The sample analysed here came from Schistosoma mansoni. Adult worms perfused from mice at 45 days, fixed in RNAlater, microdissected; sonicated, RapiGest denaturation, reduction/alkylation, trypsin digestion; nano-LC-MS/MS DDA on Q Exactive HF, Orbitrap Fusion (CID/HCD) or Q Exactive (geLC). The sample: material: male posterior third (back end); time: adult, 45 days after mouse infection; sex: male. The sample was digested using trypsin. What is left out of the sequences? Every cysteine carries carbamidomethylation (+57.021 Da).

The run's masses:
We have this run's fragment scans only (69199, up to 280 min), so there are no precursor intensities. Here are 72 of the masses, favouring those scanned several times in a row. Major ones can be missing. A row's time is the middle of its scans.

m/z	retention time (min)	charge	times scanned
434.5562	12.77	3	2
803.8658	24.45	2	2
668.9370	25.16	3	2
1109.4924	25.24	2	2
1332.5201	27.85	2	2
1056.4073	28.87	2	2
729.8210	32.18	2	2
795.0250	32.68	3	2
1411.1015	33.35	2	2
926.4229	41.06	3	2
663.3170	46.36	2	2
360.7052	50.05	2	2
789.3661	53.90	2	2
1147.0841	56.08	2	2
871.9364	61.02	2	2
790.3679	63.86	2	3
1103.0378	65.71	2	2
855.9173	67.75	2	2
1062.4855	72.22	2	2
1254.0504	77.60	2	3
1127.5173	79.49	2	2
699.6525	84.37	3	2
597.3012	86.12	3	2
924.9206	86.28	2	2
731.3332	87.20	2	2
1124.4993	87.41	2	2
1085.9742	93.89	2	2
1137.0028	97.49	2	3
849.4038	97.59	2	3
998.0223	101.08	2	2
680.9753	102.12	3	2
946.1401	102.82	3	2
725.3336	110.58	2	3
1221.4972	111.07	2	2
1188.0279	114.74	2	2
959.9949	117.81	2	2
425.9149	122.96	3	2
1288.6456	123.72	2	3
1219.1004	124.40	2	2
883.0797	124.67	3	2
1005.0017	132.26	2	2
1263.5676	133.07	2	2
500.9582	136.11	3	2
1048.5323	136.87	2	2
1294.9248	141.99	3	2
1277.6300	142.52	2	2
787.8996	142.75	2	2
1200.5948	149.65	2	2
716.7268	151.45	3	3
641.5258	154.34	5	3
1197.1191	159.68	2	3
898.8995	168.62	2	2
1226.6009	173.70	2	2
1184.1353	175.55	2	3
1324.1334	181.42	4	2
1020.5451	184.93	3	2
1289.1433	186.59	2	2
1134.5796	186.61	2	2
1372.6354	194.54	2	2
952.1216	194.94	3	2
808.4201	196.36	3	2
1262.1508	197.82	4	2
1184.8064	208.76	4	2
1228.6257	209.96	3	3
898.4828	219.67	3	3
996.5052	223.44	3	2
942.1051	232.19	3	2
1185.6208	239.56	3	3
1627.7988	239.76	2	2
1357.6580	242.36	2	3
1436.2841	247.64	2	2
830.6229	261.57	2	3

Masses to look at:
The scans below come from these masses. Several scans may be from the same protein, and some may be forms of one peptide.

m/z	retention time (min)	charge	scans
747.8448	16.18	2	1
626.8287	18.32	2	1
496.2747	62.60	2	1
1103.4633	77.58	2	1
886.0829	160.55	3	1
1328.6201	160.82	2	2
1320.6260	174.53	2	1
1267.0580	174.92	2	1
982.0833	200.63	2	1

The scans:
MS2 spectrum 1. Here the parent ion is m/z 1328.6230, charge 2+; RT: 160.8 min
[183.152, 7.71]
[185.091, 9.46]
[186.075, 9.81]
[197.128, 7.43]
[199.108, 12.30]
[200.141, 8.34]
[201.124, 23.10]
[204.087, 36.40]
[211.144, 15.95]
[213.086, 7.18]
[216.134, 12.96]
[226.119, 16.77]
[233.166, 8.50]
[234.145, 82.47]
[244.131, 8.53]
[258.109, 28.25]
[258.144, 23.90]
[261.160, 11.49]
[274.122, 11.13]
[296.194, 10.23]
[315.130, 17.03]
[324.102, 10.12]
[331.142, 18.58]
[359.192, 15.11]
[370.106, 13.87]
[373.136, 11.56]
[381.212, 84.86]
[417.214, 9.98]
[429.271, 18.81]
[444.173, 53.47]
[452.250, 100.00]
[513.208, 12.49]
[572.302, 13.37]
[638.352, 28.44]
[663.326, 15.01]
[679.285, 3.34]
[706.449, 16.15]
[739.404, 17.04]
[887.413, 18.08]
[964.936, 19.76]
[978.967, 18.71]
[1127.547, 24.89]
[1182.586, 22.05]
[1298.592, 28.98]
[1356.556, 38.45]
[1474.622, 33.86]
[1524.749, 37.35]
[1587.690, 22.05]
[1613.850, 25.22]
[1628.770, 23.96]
Peak annotations:
234.15 y2
381.21 y3
452.25 y4
638.35 y6
739.40 y7
1524.75 y14
315.13 b3
444.17 b4
1474.62 b13
1587.69 b14
216.13 y2-H2O
258.11 internal QE
258.14 internal SVA
274.12 internal IC
331.14 internal ICG
359.19 internal GITS
373.14 internal DQE
Peptide candidates:
* ADQEIGM(+15.99)FSHDNIICGITSVAFSK | 0.90
Protein: Guanine nucleotide-binding protein subunit beta (A0A3Q0KC86)

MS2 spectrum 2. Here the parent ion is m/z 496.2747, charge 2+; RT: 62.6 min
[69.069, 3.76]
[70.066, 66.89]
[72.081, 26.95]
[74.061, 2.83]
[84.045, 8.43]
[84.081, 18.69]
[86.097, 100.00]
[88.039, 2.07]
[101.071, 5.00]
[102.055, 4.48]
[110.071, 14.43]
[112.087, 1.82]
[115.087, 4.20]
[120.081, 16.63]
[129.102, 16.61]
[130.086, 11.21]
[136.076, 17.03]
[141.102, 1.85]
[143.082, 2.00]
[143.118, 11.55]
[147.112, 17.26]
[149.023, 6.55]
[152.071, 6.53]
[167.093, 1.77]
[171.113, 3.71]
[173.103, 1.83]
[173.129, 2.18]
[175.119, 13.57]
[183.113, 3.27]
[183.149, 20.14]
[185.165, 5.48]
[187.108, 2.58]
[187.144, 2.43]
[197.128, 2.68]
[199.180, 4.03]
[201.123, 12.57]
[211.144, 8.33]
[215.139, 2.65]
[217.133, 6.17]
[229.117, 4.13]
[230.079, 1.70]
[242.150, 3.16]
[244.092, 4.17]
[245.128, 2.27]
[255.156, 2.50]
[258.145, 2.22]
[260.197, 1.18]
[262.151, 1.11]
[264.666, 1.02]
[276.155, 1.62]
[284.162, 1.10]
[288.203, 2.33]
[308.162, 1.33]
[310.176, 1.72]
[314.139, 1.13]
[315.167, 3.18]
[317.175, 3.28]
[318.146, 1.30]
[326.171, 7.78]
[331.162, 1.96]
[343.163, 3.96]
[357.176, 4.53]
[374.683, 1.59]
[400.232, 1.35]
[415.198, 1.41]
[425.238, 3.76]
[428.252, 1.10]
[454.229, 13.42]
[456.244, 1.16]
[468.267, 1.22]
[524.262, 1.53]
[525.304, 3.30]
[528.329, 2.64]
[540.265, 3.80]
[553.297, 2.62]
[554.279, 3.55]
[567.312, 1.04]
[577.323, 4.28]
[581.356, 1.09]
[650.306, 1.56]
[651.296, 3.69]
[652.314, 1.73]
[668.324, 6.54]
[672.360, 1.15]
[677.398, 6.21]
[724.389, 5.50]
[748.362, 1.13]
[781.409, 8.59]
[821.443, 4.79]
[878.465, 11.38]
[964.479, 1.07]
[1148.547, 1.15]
Peak annotations:
147.11 y1
276.16 y2
577.32 y5
724.39 y6
821.44 y7
171.11 b2
129.10 y1-H2O
130.09 y1-NH3
258.15 y2-H2O
143.12 a2
187.14 internal TL-CO
197.13 internal VP
215.14 internal TL
217.13 internal PF-CO
245.13 internal PF
70.07 Imm-P
72.08 Imm-V
74.06 Imm-T
84.05 Imm-E-H2O
84.08 Imm-K-NH3
86.10 Imm-L/I
102.06 Imm-E
120.08 Imm-F
Peptide candidates:
* AVPFSTLEK | 0.99
Protein: Translational activator of cytochrome c oxidase 1 (G4LV96)

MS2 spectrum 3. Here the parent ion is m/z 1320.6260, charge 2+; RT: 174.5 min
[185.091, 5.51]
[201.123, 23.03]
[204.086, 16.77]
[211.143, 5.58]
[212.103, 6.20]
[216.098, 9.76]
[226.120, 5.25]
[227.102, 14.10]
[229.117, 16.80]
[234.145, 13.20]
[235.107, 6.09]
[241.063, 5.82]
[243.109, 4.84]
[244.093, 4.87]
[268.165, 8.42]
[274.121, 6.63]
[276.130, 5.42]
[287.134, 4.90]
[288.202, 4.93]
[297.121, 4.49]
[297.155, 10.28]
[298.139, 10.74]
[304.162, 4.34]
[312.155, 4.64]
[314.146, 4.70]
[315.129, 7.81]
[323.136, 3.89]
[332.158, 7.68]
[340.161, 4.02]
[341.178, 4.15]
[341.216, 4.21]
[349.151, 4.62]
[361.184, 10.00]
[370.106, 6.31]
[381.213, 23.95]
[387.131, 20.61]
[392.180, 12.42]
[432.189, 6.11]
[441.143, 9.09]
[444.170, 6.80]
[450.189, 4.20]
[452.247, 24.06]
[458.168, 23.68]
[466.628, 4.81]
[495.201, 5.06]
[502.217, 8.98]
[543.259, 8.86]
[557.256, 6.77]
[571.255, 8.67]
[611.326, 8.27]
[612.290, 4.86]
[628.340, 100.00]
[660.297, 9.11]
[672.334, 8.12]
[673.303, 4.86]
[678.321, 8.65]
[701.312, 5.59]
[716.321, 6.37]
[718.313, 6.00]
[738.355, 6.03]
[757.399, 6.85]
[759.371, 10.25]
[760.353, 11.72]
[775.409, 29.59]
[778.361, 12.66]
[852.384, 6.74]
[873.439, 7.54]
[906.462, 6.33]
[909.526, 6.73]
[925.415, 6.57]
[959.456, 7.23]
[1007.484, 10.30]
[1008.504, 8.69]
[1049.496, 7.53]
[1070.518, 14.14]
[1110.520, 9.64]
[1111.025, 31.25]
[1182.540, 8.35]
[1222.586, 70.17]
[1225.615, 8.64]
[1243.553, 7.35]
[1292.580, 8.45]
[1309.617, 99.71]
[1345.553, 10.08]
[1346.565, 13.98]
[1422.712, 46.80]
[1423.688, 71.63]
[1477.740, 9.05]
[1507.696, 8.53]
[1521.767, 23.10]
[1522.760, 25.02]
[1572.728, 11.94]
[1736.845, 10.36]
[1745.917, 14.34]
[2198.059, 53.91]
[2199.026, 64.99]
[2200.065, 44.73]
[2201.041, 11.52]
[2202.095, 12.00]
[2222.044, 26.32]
Against scan 1, the neutral mass is about 15.99 Da lighter. Recurring here: that scan's b3, b4, y2, y3 and y4.
Peak annotations:
234.15 y2
381.21 y3
452.25 y4
315.13 b3
444.17 b4
557.26 b5
1345.55 b12
297.12 b3-H2O
287.13 a3
1346.57 b12 iso1
Peptide candidates:
* ADQEIGMFSHDNIICGITSVAFSK | 0.90
Protein: Guanine nucleotide-binding protein subunit beta (A0A3Q0KC86)

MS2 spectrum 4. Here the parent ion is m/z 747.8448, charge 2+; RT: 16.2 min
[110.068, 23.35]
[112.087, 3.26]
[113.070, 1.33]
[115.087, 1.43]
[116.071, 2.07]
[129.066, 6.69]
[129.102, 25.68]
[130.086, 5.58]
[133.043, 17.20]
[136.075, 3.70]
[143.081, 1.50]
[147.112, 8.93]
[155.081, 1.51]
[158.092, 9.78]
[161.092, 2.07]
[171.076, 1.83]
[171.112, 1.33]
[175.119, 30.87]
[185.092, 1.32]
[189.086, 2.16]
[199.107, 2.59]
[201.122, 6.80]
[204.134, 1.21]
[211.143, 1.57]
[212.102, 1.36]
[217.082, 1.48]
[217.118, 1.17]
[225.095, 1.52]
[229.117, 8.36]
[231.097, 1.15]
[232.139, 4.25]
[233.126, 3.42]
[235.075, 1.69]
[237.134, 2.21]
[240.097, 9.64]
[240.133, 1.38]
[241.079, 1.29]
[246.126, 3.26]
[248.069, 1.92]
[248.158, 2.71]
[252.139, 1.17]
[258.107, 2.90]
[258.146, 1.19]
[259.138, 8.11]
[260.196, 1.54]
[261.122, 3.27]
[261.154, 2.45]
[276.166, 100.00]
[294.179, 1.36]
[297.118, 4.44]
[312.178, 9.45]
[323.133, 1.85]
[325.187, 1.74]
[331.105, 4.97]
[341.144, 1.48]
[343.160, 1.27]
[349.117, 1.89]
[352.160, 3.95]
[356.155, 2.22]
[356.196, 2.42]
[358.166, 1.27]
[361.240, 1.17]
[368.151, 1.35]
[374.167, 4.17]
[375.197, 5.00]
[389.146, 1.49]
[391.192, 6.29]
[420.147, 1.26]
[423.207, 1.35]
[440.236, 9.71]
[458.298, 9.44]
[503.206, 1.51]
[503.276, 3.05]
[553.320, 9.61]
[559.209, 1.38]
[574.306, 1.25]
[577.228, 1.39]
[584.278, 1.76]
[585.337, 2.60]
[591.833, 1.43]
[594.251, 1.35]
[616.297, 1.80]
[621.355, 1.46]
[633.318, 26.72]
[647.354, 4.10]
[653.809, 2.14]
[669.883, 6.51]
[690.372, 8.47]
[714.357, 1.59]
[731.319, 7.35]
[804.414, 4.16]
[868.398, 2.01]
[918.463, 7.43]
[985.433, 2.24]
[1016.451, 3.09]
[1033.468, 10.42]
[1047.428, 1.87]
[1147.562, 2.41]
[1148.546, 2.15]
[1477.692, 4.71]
Peak annotations:
175.12 y1
312.18 y2
440.24 y3
553.32 y4
690.37 y5
804.41 y6
918.46 y7
653.81 y10++
189.09 b2
349.12 b3
577.23 b5
158.09 y1-NH3
423.21 y3-NH3
171.08 b2-H2O
331.11 b3-H2O
161.09 a2
343.16 internal LDN
389.15 internal CLD
112.09 Imm-R-NH3
133.04 Imm-C(cam)
Peptide candidates:
* TSCLDNNHLQHR | 0.99
Protein: TNFR (D2IGB9)

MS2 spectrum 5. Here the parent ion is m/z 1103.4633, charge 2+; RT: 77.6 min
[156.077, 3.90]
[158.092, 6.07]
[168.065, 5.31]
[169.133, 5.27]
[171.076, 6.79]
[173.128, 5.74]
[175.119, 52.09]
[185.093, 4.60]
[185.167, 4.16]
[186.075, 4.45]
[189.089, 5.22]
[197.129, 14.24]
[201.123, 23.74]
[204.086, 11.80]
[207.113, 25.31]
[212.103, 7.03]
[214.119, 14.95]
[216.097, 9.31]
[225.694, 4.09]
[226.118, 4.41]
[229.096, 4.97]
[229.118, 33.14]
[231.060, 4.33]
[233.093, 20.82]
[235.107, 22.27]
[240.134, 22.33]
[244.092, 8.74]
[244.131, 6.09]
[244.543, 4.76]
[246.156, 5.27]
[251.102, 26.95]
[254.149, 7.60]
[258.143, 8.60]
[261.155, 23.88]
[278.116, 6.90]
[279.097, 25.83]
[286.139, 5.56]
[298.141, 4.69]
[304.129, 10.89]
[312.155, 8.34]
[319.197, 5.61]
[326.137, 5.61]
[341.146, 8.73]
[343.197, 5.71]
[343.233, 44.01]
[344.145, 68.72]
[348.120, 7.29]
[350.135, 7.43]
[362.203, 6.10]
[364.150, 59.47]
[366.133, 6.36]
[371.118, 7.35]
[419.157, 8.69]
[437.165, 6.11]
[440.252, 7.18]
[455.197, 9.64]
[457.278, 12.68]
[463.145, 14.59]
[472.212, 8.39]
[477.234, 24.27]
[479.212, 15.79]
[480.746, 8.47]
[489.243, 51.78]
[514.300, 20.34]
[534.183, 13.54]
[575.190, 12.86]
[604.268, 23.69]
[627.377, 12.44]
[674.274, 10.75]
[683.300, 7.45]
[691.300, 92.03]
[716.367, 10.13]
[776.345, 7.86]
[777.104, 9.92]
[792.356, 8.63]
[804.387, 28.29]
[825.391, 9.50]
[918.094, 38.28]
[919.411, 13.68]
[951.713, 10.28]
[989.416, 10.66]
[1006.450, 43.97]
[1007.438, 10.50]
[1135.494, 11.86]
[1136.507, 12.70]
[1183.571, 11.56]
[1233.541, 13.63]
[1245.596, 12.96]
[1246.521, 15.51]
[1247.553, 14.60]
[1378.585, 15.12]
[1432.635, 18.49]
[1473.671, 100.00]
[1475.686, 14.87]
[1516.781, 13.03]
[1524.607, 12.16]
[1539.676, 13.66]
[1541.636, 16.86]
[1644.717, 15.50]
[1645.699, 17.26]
Peak annotations:
261.16 y2
489.24 y4
604.27 y5
691.30 y6
804.39 y7
919.41 y8
1006.45 y9
1135.49 y10
1378.59 y12
1541.64 y13
989.42 y17++
229.12 b2
344.15 b3
244.13 y2-NH3
472.21 y4-NH3
674.27 y6-NH3
1246.52 y11-NH3
1524.61 y13-NH3
326.14 b3-H2O
201.12 a2
348.12 internal DYS-H2O
350.14 internal AYD
366.13 internal DYS
437.17 internal DYSA
1136.51 y10 iso1
Peptide candidates:
* IDDYSAYDQESDISDNNNK | 0.90
Protein: a variant or close relative of TNFR (D2IGB9)

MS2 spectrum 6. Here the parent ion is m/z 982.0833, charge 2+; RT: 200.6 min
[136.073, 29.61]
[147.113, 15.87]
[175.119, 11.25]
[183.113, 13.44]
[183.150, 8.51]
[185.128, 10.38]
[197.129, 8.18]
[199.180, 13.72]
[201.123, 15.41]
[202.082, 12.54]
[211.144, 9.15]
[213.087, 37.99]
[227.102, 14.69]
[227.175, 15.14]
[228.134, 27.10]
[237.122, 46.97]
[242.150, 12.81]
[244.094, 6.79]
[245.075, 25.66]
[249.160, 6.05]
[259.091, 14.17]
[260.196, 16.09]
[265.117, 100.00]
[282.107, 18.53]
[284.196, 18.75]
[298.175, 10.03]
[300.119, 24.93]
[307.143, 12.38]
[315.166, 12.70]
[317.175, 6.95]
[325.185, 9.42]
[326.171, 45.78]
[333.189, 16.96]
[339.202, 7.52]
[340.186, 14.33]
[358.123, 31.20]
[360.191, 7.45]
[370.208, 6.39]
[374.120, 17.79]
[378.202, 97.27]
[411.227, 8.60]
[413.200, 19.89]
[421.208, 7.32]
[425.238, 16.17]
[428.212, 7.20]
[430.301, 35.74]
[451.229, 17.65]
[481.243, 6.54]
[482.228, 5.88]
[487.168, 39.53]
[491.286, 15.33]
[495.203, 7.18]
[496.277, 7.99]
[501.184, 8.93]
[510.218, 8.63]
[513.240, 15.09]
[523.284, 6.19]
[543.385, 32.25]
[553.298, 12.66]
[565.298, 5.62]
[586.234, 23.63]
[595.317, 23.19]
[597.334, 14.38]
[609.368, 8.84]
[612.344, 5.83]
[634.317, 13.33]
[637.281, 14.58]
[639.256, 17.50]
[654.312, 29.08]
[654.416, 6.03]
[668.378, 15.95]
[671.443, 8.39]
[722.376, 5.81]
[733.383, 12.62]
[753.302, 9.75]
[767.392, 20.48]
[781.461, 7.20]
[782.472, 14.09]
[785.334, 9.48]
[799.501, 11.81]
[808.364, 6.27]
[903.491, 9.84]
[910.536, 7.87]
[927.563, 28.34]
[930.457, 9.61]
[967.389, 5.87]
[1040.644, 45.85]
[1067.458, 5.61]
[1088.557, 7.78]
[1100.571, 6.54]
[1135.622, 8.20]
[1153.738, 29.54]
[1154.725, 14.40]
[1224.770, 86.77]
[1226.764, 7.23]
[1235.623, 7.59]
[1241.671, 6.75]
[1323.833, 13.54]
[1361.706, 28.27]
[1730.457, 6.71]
Peak annotations:
147.11 y1
260.20 y2
430.30 y4
543.39 y5
671.44 y6
799.50 y7
927.56 y8
1040.64 y9
1153.74 y10
1224.77 y11
1323.83 y12
228.13 b2
315.17 b3
654.42 y6-NH3
782.47 y7-NH3
910.54 y8-NH3
510.22 b5-NH3
722.38 b7-NH3
282.11 internal SPD-H2O
284.20 internal LVA
300.12 internal SPD
326.17 internal PDL
370.21 internal IQQ
413.20 internal SPDL
425.24 internal PDLV
496.28 internal PDLVA
Peptide candidates:
* LNSPDLVALIQQQIGIIK | 0.99
Protein: TNFR (D2IGB9)

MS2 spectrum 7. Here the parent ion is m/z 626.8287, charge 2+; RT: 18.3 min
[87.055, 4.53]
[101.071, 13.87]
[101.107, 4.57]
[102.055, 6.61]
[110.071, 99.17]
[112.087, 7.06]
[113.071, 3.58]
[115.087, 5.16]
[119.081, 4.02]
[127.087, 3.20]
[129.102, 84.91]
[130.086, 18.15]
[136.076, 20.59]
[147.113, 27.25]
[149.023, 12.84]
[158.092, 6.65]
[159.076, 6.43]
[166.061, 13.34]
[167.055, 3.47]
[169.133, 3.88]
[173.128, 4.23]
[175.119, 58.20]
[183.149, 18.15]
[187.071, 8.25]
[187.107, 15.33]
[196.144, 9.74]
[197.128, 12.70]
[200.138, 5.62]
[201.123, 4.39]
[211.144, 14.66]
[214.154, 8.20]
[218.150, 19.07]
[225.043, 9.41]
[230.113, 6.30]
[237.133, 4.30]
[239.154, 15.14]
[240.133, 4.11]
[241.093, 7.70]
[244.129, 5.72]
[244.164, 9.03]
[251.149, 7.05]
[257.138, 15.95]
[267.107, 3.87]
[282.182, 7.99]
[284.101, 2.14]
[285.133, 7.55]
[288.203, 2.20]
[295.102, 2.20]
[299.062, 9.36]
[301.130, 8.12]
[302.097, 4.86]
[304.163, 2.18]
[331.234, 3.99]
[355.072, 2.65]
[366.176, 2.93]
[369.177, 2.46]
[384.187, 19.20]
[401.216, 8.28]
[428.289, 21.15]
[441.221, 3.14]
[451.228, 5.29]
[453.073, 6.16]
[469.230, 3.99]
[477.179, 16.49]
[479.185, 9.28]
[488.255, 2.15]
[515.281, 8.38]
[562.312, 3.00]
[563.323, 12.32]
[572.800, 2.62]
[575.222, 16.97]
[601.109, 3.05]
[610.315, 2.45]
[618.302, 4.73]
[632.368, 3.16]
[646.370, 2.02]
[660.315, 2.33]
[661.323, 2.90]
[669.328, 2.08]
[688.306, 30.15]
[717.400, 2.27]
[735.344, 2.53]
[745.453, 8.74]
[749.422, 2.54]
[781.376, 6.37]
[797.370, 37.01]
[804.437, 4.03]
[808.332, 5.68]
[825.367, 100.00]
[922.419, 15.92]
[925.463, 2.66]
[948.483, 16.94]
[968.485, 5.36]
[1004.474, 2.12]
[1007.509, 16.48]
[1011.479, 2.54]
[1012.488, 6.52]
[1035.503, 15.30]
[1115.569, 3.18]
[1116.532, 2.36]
Peak annotations:
147.11 y1
218.15 y2
331.23 y3
428.29 y4
575.22 b4
688.31 b5
825.37 b6
922.42 b7
1035.50 b8
129.10 y1-H2O
130.09 y1-NH3
200.14 y2-H2O
201.12 y2-NH3
808.33 b6-NH3
660.32 a5
797.37 a6
1007.51 a8
282.18 internal PLA
101.11 Imm-K
102.06 Imm-E
110.07 Imm-H
112.09 Imm-R-NH3
Peptide candidates:
* RCEELHPLAK | 0.99
Protein: TNFR (D2IGB9)

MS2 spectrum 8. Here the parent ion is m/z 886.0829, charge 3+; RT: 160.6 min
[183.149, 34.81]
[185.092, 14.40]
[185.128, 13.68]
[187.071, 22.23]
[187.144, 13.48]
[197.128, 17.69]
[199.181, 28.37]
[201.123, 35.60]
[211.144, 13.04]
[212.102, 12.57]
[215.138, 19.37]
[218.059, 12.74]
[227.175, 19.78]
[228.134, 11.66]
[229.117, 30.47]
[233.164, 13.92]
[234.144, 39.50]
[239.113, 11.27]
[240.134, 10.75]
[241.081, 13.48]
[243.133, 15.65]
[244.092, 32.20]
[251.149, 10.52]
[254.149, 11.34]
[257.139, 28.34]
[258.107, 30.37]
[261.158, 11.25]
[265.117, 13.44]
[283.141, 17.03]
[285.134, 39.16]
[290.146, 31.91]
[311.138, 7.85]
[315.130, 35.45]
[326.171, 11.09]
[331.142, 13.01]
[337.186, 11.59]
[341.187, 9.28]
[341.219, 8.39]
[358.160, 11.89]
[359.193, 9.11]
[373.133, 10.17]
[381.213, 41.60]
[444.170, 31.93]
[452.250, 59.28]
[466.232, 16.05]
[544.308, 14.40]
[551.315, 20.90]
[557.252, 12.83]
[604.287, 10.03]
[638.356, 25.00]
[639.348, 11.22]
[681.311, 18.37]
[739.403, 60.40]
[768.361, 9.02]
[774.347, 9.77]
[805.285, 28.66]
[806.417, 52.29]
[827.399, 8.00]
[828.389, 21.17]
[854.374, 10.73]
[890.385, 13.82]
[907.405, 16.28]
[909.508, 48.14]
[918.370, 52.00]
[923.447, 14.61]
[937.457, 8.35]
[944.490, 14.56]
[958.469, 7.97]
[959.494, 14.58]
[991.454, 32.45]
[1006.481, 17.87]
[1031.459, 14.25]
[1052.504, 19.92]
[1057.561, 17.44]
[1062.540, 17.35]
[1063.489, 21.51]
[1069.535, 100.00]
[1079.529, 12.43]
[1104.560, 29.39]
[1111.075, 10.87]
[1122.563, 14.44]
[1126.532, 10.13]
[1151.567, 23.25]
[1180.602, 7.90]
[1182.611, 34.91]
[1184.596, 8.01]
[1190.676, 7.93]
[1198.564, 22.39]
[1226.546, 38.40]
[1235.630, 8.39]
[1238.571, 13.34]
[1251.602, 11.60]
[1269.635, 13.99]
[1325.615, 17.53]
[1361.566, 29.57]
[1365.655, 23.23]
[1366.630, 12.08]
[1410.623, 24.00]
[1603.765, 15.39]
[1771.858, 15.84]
Same neutral mass as scan 1, in a different charge state and at about the same time. Shared peaks include that scan's b3, b4, y2, y3, y4, y6 and y7.
Peak annotations:
234.14 y2
381.21 y3
452.25 y4
551.32 y5
638.36 y6
739.40 y7
909.51 y9
1069.54 y10
1182.61 y11
187.07 b2
315.13 b3
444.17 b4
557.25 b5
1361.57 b12
1052.50 y10-NH3
639.35 y12-H2O++
890.39 b8-H2O
1410.62 b13-CH4SO
331.14 internal ICG
341.22 internal NII
359.19 internal GITS
373.13 internal DQE
Peptide candidates:
* ADQEIGM(+15.99)FSHDNIICGITSVAFSK | 0.99
Protein: Guanine nucleotide-binding protein subunit beta (A0A3Q0KC86)

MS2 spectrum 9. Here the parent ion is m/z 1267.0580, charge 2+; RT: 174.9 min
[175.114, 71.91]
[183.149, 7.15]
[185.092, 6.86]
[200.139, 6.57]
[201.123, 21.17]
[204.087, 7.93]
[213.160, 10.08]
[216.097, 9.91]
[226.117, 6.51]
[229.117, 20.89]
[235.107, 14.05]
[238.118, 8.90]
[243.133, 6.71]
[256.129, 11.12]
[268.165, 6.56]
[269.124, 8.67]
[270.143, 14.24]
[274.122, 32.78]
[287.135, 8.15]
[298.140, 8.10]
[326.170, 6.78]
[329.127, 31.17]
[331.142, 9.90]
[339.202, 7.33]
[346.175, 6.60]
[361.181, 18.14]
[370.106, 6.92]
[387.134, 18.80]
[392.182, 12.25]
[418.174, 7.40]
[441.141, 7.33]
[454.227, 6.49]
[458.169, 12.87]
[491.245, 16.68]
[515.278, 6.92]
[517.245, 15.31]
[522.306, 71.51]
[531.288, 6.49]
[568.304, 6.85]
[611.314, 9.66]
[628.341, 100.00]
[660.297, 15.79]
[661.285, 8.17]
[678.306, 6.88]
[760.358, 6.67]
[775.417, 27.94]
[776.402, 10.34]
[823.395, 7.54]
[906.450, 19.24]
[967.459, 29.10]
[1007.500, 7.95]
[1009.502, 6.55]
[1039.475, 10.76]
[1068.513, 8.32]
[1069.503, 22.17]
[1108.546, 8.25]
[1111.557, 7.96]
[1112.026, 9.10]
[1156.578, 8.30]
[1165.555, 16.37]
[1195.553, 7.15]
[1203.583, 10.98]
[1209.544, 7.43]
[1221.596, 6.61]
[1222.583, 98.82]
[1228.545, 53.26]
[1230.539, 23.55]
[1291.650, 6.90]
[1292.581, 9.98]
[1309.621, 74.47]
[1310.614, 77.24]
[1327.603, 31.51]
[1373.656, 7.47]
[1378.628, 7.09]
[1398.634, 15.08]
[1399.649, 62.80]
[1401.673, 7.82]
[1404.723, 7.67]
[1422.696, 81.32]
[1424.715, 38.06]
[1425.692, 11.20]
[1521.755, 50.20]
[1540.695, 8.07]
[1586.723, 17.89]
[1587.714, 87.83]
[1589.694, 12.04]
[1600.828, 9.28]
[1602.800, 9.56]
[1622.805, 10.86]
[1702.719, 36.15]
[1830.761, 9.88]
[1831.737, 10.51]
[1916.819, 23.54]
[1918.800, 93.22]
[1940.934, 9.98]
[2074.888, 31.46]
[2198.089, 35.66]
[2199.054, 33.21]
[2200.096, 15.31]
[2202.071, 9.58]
Peak annotations:
522.31 y4
823.40 y6
967.46 y8
1068.51 y9
1228.55 y10
1327.60 y11
1398.63 y12
1586.72 y14
1830.76 y16
517.25 b5
1309.62 y11-H2O
329.13 b3-H2O
1310.61 y11-H2O iso1
Peptide candidates:
* VSCLGVSEDGMAVCTGSWDSFLR | 0.90
Protein: Guanine nucleotide-binding protein subunit beta (A0A3Q0KC86)

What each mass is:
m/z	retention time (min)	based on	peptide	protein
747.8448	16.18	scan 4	TSCLDNNHLQHR	TNFR (D2IGB9)
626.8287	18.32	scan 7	RCEELHPLAK	TNFR (D2IGB9)
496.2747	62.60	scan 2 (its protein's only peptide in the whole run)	AVPFSTLEK	Translational activator of cytochrome c oxidase 1 (G4LV96) (rests on one peptide)
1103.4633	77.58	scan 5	IDDYSAYDQESDISDNNNK	a variant or close relative of TNFR (D2IGB9)
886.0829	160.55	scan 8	ADQEIGM(+15.99)FSHDNIICGITSVAFSK	Guanine nucleotide-binding protein subunit beta (A0A3Q0KC86)
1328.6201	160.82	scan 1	ADQEIGM(+15.99)FSHDNIICGITSVAFSK	Guanine nucleotide-binding protein subunit beta (A0A3Q0KC86)
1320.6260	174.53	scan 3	ADQEIGMFSHDNIICGITSVAFSK	Guanine nucleotide-binding protein subunit beta (A0A3Q0KC86)
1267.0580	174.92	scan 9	VSCLGVSEDGMAVCTGSWDSFLR	Guanine nucleotide-binding protein subunit beta (A0A3Q0KC86)
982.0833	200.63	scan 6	LNSPDLVALIQQQIGIIK	TNFR (D2IGB9)

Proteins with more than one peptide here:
- Scans 1, 3, 8 and 9: 2 peptides of Guanine nucleotide-binding protein subunit beta (A0A3Q0KC86). These scans cover residues 256-279 and 314-336 of its 339 residues.
- Scans 4, 5, 6 and 7: 4 peptides of TNFR (D2IGB9) or of its close relatives.